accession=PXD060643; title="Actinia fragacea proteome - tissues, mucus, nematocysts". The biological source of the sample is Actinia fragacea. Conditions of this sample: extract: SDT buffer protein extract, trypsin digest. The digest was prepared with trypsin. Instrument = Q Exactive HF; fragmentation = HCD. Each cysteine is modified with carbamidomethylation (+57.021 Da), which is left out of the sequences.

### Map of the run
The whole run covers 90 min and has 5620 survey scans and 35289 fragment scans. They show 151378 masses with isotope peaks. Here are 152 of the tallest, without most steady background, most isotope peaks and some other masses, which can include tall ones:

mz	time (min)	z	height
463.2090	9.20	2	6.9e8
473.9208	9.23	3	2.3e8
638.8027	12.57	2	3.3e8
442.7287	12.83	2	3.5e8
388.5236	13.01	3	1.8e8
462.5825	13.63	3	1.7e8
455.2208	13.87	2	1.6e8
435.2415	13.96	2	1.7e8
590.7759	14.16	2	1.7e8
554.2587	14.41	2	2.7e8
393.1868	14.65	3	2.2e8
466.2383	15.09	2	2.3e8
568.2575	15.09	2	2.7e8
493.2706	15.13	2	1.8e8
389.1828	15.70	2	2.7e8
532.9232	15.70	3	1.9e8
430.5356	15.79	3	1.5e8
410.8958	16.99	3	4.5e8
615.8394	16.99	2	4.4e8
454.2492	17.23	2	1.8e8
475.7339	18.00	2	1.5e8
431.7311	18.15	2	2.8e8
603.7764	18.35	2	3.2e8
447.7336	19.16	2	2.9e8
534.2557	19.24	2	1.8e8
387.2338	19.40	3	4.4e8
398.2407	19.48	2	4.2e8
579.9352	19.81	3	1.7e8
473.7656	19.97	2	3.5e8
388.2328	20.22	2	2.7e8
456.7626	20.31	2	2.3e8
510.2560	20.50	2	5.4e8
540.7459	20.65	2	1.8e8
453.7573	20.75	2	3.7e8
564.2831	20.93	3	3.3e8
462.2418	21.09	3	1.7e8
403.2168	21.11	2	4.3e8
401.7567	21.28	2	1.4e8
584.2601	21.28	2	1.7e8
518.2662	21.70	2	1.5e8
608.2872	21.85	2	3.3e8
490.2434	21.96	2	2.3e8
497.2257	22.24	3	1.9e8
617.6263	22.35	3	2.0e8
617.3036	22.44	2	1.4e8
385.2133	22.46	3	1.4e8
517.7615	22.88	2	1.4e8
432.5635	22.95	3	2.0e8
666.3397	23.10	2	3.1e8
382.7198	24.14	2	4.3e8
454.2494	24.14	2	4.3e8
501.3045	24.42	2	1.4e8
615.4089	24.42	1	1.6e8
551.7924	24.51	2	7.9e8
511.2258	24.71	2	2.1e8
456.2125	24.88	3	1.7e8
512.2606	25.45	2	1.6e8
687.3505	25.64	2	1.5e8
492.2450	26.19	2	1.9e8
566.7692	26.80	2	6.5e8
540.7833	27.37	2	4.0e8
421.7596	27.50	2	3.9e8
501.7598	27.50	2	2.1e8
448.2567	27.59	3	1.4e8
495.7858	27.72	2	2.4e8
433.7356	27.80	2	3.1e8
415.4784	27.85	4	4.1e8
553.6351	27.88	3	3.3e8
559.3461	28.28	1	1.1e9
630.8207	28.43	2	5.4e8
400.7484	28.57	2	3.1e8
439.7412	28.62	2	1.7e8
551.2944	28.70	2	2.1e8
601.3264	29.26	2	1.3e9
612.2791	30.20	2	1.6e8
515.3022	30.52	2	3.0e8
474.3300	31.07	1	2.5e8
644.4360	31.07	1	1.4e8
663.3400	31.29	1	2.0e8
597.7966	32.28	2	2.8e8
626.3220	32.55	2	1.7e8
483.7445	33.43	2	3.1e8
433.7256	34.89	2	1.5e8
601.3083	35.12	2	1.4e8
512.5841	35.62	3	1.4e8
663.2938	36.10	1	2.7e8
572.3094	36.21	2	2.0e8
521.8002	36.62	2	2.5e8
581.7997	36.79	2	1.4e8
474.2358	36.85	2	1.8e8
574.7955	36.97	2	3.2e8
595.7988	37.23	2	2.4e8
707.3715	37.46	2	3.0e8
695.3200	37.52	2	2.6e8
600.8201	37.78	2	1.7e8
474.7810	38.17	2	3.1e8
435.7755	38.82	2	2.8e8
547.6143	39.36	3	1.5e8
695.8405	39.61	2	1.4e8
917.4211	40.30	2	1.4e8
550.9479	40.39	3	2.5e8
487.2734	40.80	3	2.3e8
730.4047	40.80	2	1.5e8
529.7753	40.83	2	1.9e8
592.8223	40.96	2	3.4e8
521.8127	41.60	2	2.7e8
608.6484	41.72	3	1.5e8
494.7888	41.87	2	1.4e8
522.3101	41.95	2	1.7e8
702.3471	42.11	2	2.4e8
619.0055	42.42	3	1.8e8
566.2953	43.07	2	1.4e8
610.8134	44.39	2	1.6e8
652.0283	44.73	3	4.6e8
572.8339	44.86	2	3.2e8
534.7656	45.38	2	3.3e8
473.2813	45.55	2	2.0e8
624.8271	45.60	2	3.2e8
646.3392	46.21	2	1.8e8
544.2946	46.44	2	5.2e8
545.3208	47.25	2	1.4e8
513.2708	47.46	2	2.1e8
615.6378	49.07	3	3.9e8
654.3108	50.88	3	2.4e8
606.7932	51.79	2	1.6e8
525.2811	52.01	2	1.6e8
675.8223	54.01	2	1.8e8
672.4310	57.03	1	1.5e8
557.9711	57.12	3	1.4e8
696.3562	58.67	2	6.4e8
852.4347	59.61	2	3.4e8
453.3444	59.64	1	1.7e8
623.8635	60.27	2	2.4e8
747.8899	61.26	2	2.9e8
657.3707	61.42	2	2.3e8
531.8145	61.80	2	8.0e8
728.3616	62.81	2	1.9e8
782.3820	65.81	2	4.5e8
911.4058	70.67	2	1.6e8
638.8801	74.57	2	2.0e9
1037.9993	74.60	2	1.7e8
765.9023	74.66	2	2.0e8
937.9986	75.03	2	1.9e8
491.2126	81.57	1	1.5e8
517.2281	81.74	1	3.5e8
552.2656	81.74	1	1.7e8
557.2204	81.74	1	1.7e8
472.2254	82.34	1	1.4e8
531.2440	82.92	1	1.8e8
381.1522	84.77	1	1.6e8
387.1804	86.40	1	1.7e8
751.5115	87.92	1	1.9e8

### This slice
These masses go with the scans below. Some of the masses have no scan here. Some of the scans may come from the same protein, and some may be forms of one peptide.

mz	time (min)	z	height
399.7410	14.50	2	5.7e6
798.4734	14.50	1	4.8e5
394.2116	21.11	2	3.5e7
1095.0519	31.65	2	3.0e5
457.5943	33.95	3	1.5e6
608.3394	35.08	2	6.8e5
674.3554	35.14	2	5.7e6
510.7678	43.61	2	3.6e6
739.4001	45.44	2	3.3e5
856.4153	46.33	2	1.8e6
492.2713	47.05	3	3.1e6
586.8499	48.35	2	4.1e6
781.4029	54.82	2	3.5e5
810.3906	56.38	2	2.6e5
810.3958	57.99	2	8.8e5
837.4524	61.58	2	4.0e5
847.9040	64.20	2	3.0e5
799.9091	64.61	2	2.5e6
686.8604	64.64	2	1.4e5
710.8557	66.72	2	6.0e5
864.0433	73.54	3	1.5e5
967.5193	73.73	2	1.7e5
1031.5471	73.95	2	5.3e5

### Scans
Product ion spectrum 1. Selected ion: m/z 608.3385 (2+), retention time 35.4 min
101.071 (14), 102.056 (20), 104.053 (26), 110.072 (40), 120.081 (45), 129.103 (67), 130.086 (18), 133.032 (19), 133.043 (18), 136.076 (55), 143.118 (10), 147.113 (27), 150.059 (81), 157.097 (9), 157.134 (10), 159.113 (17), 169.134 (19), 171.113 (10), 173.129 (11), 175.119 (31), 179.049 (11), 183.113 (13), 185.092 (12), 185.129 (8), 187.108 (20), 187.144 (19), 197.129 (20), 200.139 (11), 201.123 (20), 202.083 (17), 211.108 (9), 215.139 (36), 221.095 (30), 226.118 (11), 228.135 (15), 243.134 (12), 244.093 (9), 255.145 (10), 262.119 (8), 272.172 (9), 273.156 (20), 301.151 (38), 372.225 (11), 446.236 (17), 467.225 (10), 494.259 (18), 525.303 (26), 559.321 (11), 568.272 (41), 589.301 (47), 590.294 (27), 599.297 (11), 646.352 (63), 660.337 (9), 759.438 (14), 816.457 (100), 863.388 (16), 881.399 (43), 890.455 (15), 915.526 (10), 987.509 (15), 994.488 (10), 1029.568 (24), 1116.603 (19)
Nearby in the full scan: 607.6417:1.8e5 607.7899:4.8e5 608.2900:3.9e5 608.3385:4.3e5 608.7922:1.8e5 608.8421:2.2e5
Best match: VSGGVGISISSPR, probability 99%
Protein: Uncharacterized protein LOC116297910 (LOC116297910, A0A6P8I3Q6, Actinia tenebrosa)
Assignments:
- 159.113: a2
- 175.119: y1
- 187.108: b2
- 202.083: SGG internal
- 226.118: b3-H2O
- 255.145: y2-NH3
- 272.172: y2
- 273.156: a4
- 301.151: b4
- 446.236: y4
- 559.321: y5
- 646.352: y6
- 759.438: y7
- 816.457: y8
- 915.526: y9
- 1029.568: y11
- 1116.603: y12

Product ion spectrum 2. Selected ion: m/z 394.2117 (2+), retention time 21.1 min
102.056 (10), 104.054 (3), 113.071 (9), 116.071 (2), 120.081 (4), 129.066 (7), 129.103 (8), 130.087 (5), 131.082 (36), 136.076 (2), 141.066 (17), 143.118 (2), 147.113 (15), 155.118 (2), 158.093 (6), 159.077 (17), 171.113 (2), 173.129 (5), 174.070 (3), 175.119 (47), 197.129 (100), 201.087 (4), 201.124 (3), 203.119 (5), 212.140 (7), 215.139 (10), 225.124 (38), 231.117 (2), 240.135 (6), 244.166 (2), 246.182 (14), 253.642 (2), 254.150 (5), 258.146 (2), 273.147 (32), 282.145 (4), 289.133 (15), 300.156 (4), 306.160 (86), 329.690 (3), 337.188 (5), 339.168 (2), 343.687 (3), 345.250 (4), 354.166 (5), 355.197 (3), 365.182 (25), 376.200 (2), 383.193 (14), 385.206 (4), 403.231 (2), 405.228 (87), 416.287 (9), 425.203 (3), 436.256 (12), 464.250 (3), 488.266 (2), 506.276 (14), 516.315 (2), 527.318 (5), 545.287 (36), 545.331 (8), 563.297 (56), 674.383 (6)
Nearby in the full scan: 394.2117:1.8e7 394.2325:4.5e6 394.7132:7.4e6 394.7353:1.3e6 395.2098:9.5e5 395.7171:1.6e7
Best match: not identified

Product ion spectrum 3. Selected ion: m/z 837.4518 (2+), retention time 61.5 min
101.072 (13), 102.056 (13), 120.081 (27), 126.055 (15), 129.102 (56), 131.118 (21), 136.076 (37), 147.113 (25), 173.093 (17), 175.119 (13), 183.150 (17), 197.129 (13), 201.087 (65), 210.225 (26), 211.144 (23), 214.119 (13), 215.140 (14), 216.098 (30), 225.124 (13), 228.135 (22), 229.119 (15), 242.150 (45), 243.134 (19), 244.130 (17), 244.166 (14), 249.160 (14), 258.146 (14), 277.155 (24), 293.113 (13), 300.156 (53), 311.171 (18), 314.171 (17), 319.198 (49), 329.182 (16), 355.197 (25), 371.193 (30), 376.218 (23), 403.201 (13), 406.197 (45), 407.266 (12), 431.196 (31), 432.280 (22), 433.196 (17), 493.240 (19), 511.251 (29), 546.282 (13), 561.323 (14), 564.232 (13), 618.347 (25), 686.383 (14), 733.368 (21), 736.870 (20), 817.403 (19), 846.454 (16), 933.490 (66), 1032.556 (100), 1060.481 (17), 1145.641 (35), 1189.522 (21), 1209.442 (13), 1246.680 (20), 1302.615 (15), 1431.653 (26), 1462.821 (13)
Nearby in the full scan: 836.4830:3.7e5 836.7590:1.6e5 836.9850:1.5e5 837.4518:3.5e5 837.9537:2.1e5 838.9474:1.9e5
Best match: EALNTIVSIDLETQK, probability 99%
Protein: Uncharacterized protein LOC116297910 (LOC116297910, A0A6P8I3Q6, Actinia tenebrosa)
Assignments:
- 101.072: imm. Q
- 102.056: a1
- 129.102: y1-H2O
- 147.113: y1
- 173.093: a2
- 201.087: b2
- 258.146: y2-NH3
- 311.171: LNT-H2O internal
- 314.171: b3
- 329.182: LNT internal
- 376.218: y3
- 511.251: b5-H2O
- 618.347: y5
- 733.368: y6
- 846.454: y7
- 933.490: y8
- 1032.556: y9
- 1145.641: y10
- 1246.680: y11

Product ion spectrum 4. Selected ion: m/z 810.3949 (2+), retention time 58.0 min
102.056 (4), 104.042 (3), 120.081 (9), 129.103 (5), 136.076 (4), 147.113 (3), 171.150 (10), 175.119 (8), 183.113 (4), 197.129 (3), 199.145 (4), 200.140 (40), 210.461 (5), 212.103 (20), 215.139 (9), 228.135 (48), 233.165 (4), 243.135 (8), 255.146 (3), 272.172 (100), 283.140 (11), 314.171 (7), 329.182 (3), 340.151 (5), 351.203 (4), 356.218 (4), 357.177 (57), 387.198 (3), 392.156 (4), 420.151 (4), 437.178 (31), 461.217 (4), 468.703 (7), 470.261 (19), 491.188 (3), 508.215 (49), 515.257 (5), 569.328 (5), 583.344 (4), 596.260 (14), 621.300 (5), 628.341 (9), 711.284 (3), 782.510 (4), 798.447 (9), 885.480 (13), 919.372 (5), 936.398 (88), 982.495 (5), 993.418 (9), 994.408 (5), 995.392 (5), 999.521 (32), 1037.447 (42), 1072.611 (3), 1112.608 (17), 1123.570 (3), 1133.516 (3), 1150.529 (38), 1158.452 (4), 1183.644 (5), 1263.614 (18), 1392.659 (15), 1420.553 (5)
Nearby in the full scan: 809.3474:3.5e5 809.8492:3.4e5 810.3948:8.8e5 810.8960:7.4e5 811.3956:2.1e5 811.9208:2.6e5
Best match: no reliable match

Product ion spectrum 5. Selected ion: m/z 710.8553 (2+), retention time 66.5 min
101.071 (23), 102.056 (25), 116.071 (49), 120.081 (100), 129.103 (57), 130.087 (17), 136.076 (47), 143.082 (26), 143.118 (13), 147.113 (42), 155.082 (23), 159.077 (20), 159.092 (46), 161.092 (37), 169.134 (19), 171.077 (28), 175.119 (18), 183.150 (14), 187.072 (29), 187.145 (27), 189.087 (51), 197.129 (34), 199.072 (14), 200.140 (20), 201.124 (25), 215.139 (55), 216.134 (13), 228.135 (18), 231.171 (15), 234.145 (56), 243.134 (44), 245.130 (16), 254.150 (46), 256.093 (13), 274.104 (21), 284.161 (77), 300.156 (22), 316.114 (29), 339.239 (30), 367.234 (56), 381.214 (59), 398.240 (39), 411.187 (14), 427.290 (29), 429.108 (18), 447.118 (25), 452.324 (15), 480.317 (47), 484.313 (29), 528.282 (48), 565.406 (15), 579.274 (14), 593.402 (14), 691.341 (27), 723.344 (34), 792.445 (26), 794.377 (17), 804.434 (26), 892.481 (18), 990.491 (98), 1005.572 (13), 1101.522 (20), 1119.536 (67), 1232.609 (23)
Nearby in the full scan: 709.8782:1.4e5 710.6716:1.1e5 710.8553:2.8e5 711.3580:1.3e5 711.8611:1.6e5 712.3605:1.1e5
Best match: STLEGELYFFSK, probability 99%
Protein: Uncharacterized protein LOC116297910 (LOC116297910, A0A6P8I3Q6, Actinia tenebrosa)
Assignments:
- 102.056: imm. E
- 120.081: imm. F
- 129.103: y1-H2O
- 130.087: y1-NH3
- 136.076: imm. Y
- 147.113: y1
- 159.077: EG-CO internal
- 161.092: a2
- 171.077: b2-H2O
- 187.072: EG internal
- 187.145: TL-CO internal
- 189.087: b2
- 197.129: TL-H2O internal
- 215.139: TL internal
- 216.134: y2-H2O
- 234.145: y2
- 243.134: LE internal
- 284.161: b3-H2O
- 300.156: LEG internal
- 316.114: EGE internal
- 381.214: y3
- 528.282: y4
- 691.341: y5
- 804.434: y6
- 990.491: y8
- 1101.522: y9-H2O
- 1119.536: y9
- 1232.609: y10

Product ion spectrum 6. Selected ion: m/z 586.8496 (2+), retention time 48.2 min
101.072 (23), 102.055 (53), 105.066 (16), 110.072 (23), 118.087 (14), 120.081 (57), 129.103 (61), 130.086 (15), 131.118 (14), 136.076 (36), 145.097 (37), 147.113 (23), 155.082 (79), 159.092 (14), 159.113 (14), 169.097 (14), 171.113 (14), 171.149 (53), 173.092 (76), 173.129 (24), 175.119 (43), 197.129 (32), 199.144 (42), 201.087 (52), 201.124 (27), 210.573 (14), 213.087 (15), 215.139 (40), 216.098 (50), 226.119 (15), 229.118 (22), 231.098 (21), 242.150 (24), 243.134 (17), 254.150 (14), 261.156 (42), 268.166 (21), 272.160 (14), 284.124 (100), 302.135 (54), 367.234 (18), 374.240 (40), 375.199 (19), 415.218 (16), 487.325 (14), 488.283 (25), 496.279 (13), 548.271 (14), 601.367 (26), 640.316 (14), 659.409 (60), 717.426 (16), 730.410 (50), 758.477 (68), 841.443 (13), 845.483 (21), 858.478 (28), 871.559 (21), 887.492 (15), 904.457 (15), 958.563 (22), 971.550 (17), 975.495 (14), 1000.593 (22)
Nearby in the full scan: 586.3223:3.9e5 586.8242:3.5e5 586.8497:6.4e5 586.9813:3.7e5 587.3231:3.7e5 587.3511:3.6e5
Best match: ATEIVATILNK, probability 99%
Protein: Titin-like (LOC116304391, A0A6P8ISM0, Actinia tenebrosa)
Assignments:
- 102.055: imm. E
- 129.103: y1-H2O
- 130.086: y1-NH3
- 145.097: a2
- 147.113: y1
- 155.082: b2-H2O
- 173.092: b2
- 254.150: VAT-H2O internal
- 261.156: y2
- 272.160: VAT internal
- 284.124: b3-H2O
- 302.135: b3
- 374.240: y3
- 415.218: b4
- 487.325: y4
- 496.279: b5-H2O
- 659.409: y6
- 758.477: y7
- 871.559: y8
- 1000.593: y9

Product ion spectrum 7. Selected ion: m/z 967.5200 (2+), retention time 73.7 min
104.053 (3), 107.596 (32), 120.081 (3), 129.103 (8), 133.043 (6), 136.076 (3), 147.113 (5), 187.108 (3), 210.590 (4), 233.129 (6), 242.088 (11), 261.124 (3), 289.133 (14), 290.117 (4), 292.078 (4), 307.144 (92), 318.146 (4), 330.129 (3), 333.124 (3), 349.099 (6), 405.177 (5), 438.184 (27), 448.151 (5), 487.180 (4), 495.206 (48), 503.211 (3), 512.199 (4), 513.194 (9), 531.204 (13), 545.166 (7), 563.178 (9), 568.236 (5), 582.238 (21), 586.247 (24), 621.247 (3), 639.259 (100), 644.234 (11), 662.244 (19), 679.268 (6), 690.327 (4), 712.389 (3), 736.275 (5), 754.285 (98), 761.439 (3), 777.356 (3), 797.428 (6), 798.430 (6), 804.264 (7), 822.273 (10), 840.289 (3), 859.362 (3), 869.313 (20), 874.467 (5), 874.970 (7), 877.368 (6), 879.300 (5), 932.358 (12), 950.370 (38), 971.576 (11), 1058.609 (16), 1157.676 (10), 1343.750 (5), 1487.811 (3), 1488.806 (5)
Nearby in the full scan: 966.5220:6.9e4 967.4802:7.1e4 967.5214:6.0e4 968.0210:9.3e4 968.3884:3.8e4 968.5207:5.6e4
Best match: VSPYGSWVSPISSDLVIK, probability 90%
Protein: Uncharacterized protein LOC116297910 (LOC116297910, A0A6P8I3Q6, Actinia tenebrosa)
Assignments:
- 129.103: y1-H2O
- 136.076: imm. Y
- 147.113: y1
- 187.108: b2
- 761.439: y7
- 777.356: b7
- 874.467: y16++
- 874.970: y16++ isotope
- 971.576: y9
- 1058.609: y10
- 1157.676: y11
- 1343.750: y12
- 1487.811: y14
- 1488.806: y14 isotope

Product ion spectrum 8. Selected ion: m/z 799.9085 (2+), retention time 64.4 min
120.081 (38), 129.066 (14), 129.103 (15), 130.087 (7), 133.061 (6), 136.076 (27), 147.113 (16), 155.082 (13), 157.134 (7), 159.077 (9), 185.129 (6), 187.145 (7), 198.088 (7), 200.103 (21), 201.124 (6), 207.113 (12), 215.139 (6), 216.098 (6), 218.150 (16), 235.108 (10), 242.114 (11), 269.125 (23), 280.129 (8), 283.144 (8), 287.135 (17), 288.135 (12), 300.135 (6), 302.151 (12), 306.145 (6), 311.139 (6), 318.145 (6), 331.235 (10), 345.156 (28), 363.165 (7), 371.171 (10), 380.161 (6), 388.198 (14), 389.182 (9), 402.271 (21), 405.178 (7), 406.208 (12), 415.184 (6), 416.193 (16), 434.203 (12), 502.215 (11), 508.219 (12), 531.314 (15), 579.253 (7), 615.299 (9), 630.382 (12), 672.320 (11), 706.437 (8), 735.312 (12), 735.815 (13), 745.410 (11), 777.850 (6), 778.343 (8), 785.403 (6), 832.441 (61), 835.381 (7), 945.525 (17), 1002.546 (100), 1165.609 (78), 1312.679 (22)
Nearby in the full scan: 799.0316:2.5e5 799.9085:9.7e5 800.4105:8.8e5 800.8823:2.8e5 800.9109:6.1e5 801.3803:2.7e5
Best match: AGASFYGISDVEALAK, probability 99%
Protein: Uncharacterized protein LOC116297910 (LOC116297910, A0A6P8I3Q6, Actinia tenebrosa)
Assignments:
- 120.081: imm. F
- 129.066: b2
- 129.103: y1-H2O
- 130.087: y1-NH3
- 136.076: imm. Y
- 147.113: y1
- 157.134: AL-CO internal
- 159.077: AS internal
- 185.129: AL internal
- 198.088: GAS-H2O internal
- 200.103: b3
- 201.124: y2-NH3
- 207.113: SF-CO internal
- 216.098: GAS internal
- 218.150: y2
- 235.108: SF internal
- 269.125: b4-H2O
- 283.144: FY-CO internal
- 287.135: b4
- 288.135: ASF-H2O internal
- 306.145: ASF internal
- 311.139: FY internal
- 331.235: y3
- 363.165: GASF internal
- 402.271: y4
- 406.208: a5
- 415.184: DVEA internal
- 416.193: b5-H2O
- 434.203: b5
- 531.314: y5
- 579.253: b6-H2O
- 630.382: y6
- 745.410: y7
- 832.441: y8
- 945.525: y9
- 1002.546: y10
- 1165.609: y11
- 1312.679: y12

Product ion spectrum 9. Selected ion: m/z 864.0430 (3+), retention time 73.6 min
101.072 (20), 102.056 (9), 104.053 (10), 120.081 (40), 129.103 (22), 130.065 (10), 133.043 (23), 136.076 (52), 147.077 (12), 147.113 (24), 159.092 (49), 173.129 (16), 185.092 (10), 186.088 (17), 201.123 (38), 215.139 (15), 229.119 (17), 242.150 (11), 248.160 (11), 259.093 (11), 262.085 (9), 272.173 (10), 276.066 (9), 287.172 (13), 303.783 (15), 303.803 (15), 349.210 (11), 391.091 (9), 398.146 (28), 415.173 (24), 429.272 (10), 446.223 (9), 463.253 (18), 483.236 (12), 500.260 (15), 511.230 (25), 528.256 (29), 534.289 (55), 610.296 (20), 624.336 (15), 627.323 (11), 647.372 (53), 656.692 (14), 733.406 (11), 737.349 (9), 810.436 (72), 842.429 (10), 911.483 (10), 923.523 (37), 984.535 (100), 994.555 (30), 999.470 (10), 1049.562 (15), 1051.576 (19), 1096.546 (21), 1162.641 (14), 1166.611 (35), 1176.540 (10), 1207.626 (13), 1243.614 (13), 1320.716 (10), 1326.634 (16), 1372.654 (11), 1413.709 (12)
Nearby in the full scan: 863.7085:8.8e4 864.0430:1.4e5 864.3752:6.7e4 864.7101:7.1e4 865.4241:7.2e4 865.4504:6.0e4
Best match: GNWGIVDMDDCCN[Deamidated]GALYLANTTK isolated at M+1, probability 90%
Protein: Uncharacterized protein LOC116297910 (LOC116297910, A0A6P8I3Q6, Actinia tenebrosa)
Assignments:
- 104.053: imm. M
- 129.103: y1-H2O
- 133.043: imm. C(cam)
- 136.076: imm. Y
- 147.113: y1
- 159.092: imm. W
- 186.088: AN internal
- 242.150: GAL internal
- 248.160: y2
- 276.066: DC internal
- 349.210: y3
- 391.091: DDC internal
- 398.146: b4-NH3
- 415.173: b4
- 446.223: y4-NH3
- 463.253: y4
- 500.260: a5
- 511.230: b5-NH3
- 528.256: b5
- 534.289: y5
- 610.296: b6-NH3
- 627.323: b6
- 647.372: y6
- 810.436: y7
- 923.523: y8
- 994.555: y9
- 1051.576: y10
- 1166.611: y11
- 1326.634: y12

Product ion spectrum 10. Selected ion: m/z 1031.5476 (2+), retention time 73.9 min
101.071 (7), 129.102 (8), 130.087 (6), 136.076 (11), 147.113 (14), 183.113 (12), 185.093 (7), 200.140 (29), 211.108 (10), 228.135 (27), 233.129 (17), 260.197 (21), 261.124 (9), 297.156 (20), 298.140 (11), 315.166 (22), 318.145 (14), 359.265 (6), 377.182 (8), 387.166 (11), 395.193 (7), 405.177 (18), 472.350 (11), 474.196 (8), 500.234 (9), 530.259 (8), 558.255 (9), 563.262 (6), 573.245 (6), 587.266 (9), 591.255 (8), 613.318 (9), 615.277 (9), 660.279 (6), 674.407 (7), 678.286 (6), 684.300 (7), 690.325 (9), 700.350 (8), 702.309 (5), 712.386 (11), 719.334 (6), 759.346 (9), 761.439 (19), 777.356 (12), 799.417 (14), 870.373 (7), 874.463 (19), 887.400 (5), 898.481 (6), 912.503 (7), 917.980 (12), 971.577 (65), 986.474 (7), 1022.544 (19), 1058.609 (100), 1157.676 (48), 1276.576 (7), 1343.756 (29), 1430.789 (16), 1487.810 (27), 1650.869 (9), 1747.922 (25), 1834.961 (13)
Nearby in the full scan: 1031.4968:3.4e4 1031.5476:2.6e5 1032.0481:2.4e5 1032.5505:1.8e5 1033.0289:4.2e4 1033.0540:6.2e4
Against scan 7, the neutral mass is about 128.06 Da heavier. The peaks in common include scan 7's y1, y7, y9, y10, y11, y12, y14 and y16++. Shifted by that mass: that scan's b2 to 315.166 (b3 here).
Best match: QVSPYGSWVSPISSDLVIK, probability 99%
Protein: Uncharacterized protein LOC116297910 (LOC116297910, A0A6P8I3Q6, Actinia tenebrosa)
Assignments:
- 101.071: a1
- 129.102: y1-H2O
- 130.087: y1-NH3
- 136.076: imm. Y
- 147.113: y1
- 185.093: SP internal
- 200.140: a2
- 211.108: b2-NH3
- 228.135: b2
- 233.129: PY-CO internal
- 260.197: y2
- 261.124: PY internal
- 297.156: b3-H2O
- 298.140: b3-NH3
- 315.166: b3
- 318.145: PYG internal
- 359.265: y3
- 395.193: b4-NH3
- 405.177: SPYG internal
- 472.350: y4
- 500.234: PISSD internal
- 558.255: b5-NH3
- 591.255: PYGSW internal
- 613.318: PISSDL internal
- 615.277: b6-NH3
- 674.407: y6
- 690.325: PYGSWV internal
- 702.309: b7-NH3
- 719.334: b7
- 761.439: y7
- 874.463: y16++
- 887.400: b8-H2O
- 917.980: y17++
- 971.577: y9
- 986.474: b9-H2O
- 1022.544: precursor-H2O++
- 1058.609: y10
- 1157.676: y11
- 1343.756: y12
- 1430.789: y13
- 1487.810: y14
- 1650.869: y15
- 1747.922: y16
- 1834.961: y17

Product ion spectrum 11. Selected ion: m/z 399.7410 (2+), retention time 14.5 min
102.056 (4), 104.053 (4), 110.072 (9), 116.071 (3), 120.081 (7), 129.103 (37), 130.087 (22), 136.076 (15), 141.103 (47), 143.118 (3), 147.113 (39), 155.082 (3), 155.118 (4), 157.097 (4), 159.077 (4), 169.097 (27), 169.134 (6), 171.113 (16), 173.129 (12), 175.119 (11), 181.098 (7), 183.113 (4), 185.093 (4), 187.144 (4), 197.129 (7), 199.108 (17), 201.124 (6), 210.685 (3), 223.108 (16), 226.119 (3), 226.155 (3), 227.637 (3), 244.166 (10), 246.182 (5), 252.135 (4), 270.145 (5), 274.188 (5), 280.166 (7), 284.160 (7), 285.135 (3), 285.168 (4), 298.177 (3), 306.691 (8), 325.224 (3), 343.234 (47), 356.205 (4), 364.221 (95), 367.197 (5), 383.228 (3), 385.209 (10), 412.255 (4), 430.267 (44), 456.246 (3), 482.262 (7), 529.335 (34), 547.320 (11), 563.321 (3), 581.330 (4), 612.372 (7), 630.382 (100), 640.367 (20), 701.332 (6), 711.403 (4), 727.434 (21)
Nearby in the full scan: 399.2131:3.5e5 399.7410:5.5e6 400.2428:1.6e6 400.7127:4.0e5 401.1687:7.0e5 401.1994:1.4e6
Best match: APTVSPVK, probability 99%
Protein: Titin-like (LOC116304391, A0A6P8ISM0, Actinia tenebrosa)
Assignments:
- 129.103: y1-H2O
- 130.087: y1-NH3
- 141.103: a2
- 147.113: y1
- 157.097: SP-CO internal
- 169.097: b2
- 169.134: PV-CO internal
- 171.113: PT-CO internal
- 173.129: TV-CO internal
- 181.098: PT-H2O internal
- 183.113: TV-H2O internal
- 185.093: SP internal
- 197.129: PV internal
- 199.108: PT internal
- 201.124: TV internal
- 246.182: y2
- 252.135: b3-H2O
- 270.145: b3
- 280.166: PTV-H2O internal
- 284.160: VSP internal
- 298.177: PTV internal
- 306.691: y6-H2O++
- 325.224: y3-H2O
- 343.234: y3
- 364.221: y7++
- 383.228: VSPV internal
- 385.209: PTVS internal
- 412.255: y4-H2O
- 430.267: y4
- 456.246: b5
- 482.262: PTVSP internal
- 529.335: y5
- 581.330: PTVSPV internal
- 612.372: y6-H2O
- 630.382: y6
- 727.434: y7

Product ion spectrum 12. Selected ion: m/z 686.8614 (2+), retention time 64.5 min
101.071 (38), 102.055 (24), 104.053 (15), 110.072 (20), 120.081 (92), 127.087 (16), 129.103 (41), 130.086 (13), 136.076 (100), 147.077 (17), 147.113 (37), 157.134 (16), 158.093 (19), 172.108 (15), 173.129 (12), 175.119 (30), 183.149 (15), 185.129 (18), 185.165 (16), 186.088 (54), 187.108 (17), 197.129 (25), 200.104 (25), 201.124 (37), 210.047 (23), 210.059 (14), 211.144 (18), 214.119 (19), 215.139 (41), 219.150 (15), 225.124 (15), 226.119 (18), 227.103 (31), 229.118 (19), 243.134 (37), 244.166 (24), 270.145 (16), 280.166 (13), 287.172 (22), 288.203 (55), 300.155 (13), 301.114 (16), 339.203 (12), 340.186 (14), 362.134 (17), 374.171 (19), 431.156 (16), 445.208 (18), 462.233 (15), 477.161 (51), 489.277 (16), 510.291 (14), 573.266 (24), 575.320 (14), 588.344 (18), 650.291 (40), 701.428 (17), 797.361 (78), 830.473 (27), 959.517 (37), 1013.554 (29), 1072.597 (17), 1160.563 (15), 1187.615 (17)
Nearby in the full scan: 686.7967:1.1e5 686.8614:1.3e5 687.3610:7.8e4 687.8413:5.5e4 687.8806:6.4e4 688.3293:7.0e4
Best match: NADLEEIVSNLR, probability 99%
Protein: Golgin subfamily B member 1-like isoform X1 (LOC116305012, A0A6P8IUF8, Actinia tenebrosa)
Assignments:
- 102.055: imm. E
- 158.093: a2
- 175.119: y1
- 186.088: b2
- 288.203: y2
- 301.114: b3
- 489.277: y4
- 588.344: y5
- 701.428: y6
- 830.473: y7
- 959.517: y8
- 1072.597: y9
- 1187.615: y10

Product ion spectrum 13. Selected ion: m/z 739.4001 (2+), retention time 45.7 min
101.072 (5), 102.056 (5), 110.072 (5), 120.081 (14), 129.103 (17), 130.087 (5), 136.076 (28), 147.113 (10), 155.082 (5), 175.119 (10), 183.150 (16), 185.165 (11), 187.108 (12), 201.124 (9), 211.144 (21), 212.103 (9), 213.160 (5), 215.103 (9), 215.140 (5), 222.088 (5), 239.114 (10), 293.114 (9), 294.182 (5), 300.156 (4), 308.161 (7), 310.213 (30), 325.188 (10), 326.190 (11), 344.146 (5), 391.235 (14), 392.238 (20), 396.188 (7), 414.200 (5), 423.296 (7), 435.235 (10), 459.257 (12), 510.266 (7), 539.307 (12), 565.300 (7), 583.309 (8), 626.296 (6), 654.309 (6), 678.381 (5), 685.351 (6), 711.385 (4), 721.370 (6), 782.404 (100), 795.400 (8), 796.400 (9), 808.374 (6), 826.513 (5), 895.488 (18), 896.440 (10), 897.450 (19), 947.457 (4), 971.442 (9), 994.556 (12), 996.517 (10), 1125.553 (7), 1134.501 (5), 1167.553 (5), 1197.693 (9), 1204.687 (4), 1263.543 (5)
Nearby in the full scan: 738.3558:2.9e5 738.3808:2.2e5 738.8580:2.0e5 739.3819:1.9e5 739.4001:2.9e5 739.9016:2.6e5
Best match: DGTPIVIPPEPSQK, probability 99%
Protein: Titin-like (LOC116304391, A0A6P8ISM0, Actinia tenebrosa)
Assignments:
- 101.072: imm. Q
- 102.056: imm. E
- 129.103: y1-H2O
- 130.087: y1-NH3
- 147.113: y1
- 310.213: PIV internal
- 423.296: PIVI internal
- 459.257: y4
- 565.300: b6-H2O
- 583.309: b6
- 678.381: b7-H2O
- 685.351: y6
- 782.404: y7
- 895.488: y8
- 994.556: y9
- 1204.687: y11

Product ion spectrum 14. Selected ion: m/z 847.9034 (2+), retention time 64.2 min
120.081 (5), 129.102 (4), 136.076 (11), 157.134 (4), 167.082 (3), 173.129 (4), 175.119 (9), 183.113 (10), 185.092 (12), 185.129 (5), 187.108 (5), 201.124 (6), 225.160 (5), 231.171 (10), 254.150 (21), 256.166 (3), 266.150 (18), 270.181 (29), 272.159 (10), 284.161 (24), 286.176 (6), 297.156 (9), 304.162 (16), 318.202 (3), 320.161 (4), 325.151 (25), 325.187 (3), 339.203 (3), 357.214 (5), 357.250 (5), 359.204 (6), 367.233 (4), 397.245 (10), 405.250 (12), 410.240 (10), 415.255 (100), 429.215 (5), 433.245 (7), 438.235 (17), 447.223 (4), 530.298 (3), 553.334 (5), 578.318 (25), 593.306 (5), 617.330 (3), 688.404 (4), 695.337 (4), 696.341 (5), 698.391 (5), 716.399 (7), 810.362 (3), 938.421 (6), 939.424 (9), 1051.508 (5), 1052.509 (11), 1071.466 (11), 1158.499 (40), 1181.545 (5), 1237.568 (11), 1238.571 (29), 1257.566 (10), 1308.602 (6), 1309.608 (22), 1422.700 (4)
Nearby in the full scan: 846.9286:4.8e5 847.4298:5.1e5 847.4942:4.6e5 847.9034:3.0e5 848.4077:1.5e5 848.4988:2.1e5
Best match: [Gln->pyro-Glu]-QNVLVSGCNFYASPR, probability 99%
Protein: Uncharacterized protein LOC116297910 (LOC116297910, A0A6P8I3Q6, Actinia tenebrosa)
Assignments:
- 120.081: imm. F
- 136.076: imm. Y
- 175.119: y1
- 297.156: a3
- 325.151: b3
- 357.214: LVSG internal
- 359.204: y3
- 410.240: a4
- 438.235: b4
- 593.306: y5
- 1071.466: y9
- 1158.499: y10
- 1257.566: y11

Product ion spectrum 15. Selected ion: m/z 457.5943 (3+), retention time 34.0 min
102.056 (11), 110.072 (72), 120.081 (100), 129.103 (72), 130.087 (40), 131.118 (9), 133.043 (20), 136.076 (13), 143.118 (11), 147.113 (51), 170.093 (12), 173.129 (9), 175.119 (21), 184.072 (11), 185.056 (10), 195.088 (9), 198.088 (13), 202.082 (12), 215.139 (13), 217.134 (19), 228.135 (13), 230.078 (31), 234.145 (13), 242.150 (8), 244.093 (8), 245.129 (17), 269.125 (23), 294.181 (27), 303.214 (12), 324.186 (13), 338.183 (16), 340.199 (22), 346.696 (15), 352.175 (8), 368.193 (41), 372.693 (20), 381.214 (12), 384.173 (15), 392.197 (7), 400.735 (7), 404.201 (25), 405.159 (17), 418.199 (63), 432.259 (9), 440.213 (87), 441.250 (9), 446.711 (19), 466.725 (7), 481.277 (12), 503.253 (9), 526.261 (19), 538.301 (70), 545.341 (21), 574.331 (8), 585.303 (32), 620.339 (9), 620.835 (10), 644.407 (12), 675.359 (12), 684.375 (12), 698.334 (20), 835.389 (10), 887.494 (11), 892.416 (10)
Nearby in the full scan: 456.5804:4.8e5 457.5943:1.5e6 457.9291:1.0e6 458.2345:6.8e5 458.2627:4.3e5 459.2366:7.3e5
Best match: IQELNEVLEKR, probability 90%
Protein: Golgin subfamily B member 1-like isoform X1 (LOC116305012, A0A6P8IUF8, Actinia tenebrosa)
Assignments:
- 102.056: imm. E
- 175.119: y1
- 242.150: b2
- 303.214: y2
- 432.259: y3
- 545.341: y4
- 620.339: y10-H2O++
- 620.835: y10-NH3++
- 644.407: y5
- 887.494: y7

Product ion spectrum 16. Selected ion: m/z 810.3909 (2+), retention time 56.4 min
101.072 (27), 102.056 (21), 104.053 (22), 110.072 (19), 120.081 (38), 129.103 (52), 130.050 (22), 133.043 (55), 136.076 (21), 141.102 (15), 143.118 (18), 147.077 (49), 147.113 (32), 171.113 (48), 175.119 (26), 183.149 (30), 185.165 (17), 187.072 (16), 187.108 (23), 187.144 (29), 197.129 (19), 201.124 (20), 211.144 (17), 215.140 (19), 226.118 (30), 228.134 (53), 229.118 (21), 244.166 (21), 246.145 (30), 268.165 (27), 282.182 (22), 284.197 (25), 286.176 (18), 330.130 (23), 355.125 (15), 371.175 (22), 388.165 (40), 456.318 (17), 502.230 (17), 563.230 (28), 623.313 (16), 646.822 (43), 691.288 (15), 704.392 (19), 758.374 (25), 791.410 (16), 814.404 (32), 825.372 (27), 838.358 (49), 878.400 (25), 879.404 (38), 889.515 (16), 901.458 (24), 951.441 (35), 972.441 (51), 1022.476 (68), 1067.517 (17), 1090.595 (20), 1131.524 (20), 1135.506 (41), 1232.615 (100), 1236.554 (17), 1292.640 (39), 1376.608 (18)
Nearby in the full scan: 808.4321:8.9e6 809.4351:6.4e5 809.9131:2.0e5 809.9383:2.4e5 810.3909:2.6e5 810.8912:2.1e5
Best match: LNCPIALFQGDEDK, probability 99%
Protein: Uncharacterized protein LOC116297910 (LOC116297910, A0A6P8I3Q6, Actinia tenebrosa)
Assignments:
- 101.072: imm. Q
- 102.056: imm. E
- 120.081: imm. F
- 129.103: y1-H2O
- 133.043: imm. C(cam)
- 147.113: y1
- 228.134: b2
- 282.182: PIA internal
- 371.175: CPI internal
- 388.165: b3
- 563.230: y5
- 691.288: y6
- 838.358: y7
- 951.441: y8
- 1022.476: y9
- 1232.615: y11
Looks chimeric with: EGGELYFSDVYADR (2+, m/z 810.86): y1 175.119, b2 187.072, y5 623.313, y7 825.372, y8 972.441, y9 1135.506

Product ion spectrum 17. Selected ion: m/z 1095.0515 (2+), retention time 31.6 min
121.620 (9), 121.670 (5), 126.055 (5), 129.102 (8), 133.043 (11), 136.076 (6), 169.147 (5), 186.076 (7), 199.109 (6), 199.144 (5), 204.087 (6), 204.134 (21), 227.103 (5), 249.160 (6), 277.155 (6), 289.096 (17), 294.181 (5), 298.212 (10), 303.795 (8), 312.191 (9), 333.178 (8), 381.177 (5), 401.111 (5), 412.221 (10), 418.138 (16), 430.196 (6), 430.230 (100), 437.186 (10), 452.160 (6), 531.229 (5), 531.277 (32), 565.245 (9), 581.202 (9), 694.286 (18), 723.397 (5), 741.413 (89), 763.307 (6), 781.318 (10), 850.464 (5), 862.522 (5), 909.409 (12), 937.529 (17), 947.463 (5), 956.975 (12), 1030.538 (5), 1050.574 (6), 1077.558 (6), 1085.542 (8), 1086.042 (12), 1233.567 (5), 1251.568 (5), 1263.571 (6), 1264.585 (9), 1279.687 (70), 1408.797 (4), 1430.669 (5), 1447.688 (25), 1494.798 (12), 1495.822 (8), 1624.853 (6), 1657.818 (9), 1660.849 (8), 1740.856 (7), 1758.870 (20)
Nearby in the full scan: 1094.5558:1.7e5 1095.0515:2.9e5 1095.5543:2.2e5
Best match: LYSQESKPGCTPVPITPEGK isolated at M+1, probability 90%
Protein: Uncharacterized protein LOC116297910 (LOC116297910, A0A6P8I3Q6, Actinia tenebrosa)
Assignments:
- 129.102: y1-H2O
- 133.043: imm. C(cam)
- 136.076: imm. Y
- 199.109: TP internal
- 204.134: y2
- 227.103: PE internal
- 249.160: a2
- 277.155: b2
- 294.181: PVP internal
- 312.191: PIT internal
- 333.178: y3
- 412.221: y4-H2O
- 430.230: y4
- 531.277: y5
- 723.397: y7-H2O
- 741.413: y7
- 937.529: y9
- 947.463: y18-H2O++
- 1085.542: precursor-H2O++
- 1086.042: precursor-NH3++
- 1233.567: b11-H2O
- 1251.568: b11
- 1430.669: b13-NH3
- 1447.688: b13
- 1657.818: b15
- 1740.856: b16-H2O
- 1758.870: b16

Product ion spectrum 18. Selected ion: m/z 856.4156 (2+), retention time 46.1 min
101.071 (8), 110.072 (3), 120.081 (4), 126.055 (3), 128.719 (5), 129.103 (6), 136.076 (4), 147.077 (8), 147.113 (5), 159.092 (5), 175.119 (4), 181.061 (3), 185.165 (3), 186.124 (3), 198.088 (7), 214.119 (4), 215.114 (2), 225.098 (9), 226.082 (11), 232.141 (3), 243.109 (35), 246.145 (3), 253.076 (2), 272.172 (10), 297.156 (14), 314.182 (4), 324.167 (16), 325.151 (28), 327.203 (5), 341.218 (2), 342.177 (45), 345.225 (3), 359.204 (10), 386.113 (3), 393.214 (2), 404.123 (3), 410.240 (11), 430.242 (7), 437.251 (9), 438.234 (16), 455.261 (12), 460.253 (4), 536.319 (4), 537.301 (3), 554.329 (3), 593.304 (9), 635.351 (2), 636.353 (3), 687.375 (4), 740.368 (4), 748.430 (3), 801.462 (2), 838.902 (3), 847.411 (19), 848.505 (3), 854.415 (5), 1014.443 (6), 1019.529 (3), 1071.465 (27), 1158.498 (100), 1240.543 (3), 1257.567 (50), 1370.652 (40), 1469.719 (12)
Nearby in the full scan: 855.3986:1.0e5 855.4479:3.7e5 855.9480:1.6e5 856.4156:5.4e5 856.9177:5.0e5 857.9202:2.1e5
Relative to scan 14, the neutral mass is about 17.02 Da heavier. The peaks in common include that scan's y1, y3, y5, y9, y10 and y11. Moved by the same mass: that scan's b3 to 342.177, b4 to 455.261.
Best match: QNVLVSGCNFYASPR, probability 99%
Protein: Uncharacterized protein LOC116297910 (LOC116297910, A0A6P8I3Q6, Actinia tenebrosa)
Assignments:
- 101.071: a1
- 120.081: imm. F
- 136.076: imm. Y
- 175.119: y1
- 186.124: NV-CO internal
- 214.119: NV internal
- 215.114: a2
- 225.098: b2-H2O
- 226.082: b2-NH3
- 243.109: b2
- 272.172: y2
- 314.182: a3
- 324.167: b3-H2O
- 325.151: b3-NH3
- 327.203: NVL internal
- 342.177: b3
- 359.204: y3
- 430.242: y4
- 437.251: b4-H2O
- 438.234: b4-NH3
- 455.261: b4
- 536.319: b5-H2O
- 537.301: b5-NH3
- 554.329: b5
- 593.304: y5
- 740.368: y6
- 847.411: precursor-H2O++
- 854.415: y7
- 1014.443: y8
- 1071.465: y9
- 1158.498: y10
- 1240.543: y11-NH3
- 1257.567: y11
- 1370.652: y12
- 1469.719: y13

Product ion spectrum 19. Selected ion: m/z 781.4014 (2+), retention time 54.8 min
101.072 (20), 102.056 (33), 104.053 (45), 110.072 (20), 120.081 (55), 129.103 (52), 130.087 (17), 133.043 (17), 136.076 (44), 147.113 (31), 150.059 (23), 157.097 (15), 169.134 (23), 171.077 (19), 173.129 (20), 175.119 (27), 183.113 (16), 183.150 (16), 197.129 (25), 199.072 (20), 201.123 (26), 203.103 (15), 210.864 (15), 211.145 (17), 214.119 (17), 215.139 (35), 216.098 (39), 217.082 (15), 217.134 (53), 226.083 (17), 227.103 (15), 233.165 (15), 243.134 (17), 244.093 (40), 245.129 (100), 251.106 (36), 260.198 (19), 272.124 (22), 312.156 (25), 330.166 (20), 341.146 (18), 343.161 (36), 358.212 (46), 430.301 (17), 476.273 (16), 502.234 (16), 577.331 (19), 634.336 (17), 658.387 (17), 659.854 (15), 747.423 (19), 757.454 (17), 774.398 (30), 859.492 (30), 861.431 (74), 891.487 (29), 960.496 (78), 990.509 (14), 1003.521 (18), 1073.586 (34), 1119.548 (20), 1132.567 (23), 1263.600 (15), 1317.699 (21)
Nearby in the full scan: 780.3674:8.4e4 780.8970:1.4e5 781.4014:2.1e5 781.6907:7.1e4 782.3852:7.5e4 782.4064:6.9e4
Best match: ISELENELSASLEK, probability 90%
Protein: Golgin subfamily B member 1-like isoform X1 (LOC116305012, A0A6P8IUF8, Actinia tenebrosa)
Assignments:
- 102.056: imm. E
- 129.103: y1-H2O
- 130.087: y1-NH3
- 147.113: y1
- 173.129: a2
- 183.113: b2-H2O
- 201.123: b2
- 312.156: b3-H2O
- 330.166: b3
- 476.273: y4
- 634.336: y6
- 747.423: y7
- 990.509: y9
- 1119.548: y10

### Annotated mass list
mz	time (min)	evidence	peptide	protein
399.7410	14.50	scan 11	APTVSPVK	Titin-like (A0A6P8ISM0)
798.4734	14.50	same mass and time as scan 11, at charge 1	APTVSPVK	Titin-like (A0A6P8ISM0)
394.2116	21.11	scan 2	unassigned	-
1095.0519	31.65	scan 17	LYSQESKPGCTPVPITPEGK isolated at M+1	Uncharacterized protein LOC116297910 (A0A6P8I3Q6)
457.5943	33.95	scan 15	IQELNEVLEKR	Golgin subfamily B member 1-like isoform X1 (A0A6P8IUF8)
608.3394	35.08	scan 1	VSGGVGISISSPR	Uncharacterized protein LOC116297910 (A0A6P8I3Q6)
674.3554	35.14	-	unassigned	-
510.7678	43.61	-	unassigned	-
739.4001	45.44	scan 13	DGTPIVIPPEPSQK	Titin-like (A0A6P8ISM0)
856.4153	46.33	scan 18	QNVLVSGCNFYASPR	Uncharacterized protein LOC116297910 (A0A6P8I3Q6)
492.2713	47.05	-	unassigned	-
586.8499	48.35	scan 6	ATEIVATILNK	Titin-like (A0A6P8ISM0)
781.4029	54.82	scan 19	ISELENELSASLEK	Golgin subfamily B member 1-like isoform X1 (A0A6P8IUF8)
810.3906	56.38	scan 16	LNCPIALFQGDEDK	Uncharacterized protein LOC116297910 (A0A6P8I3Q6)
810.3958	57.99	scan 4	unassigned	-
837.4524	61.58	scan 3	EALNTIVSIDLETQK	Uncharacterized protein LOC116297910 (A0A6P8I3Q6)
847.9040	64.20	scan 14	[Gln->pyro-Glu]-QNVLVSGCNFYASPR	Uncharacterized protein LOC116297910 (A0A6P8I3Q6)
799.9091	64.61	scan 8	AGASFYGISDVEALAK	Uncharacterized protein LOC116297910 (A0A6P8I3Q6)
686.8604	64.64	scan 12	NADLEEIVSNLR	Golgin subfamily B member 1-like isoform X1 (A0A6P8IUF8)
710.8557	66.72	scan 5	STLEGELYFFSK	Uncharacterized protein LOC116297910 (A0A6P8I3Q6)
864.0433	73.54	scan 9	GNWGIVDMDDCCN[Deamidated]GALYLANTTK isolated at M+1	Uncharacterized protein LOC116297910 (A0A6P8I3Q6)
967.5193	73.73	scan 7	VSPYGSWVSPISSDLVIK	Uncharacterized protein LOC116297910 (A0A6P8I3Q6)
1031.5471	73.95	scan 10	QVSPYGSWVSPISSDLVIK	Uncharacterized protein LOC116297910 (A0A6P8I3Q6)

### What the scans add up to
- Scans 1, 3, 5, 7, 8, 9, 10, 14, 16, 17 and 18: 10 peptides of Uncharacterized protein LOC116297910 (LOC116297910, A0A6P8I3Q6, Actinia tenebrosa). These scans cover residues 4-22, 104-123, 155-184, 228-240, 466-488, 519-534, 570-583 and 624-635 of its 654 residues.
- Scans 6, 11 and 13: 3 peptides of Titin-like (LOC116304391, A0A6P8ISM0, Actinia tenebrosa). These scans cover residues 164-174, 1457-1470 and 1584-1591 of its 1627 residues.
- Scans 12, 15 and 19: 3 peptides of Golgin subfamily B member 1-like isoform X1 (LOC116305012, A0A6P8IUF8, Actinia tenebrosa). These scans cover residues 1734-1744, 2124-2137 and 4751-4762 of its 5501 residues.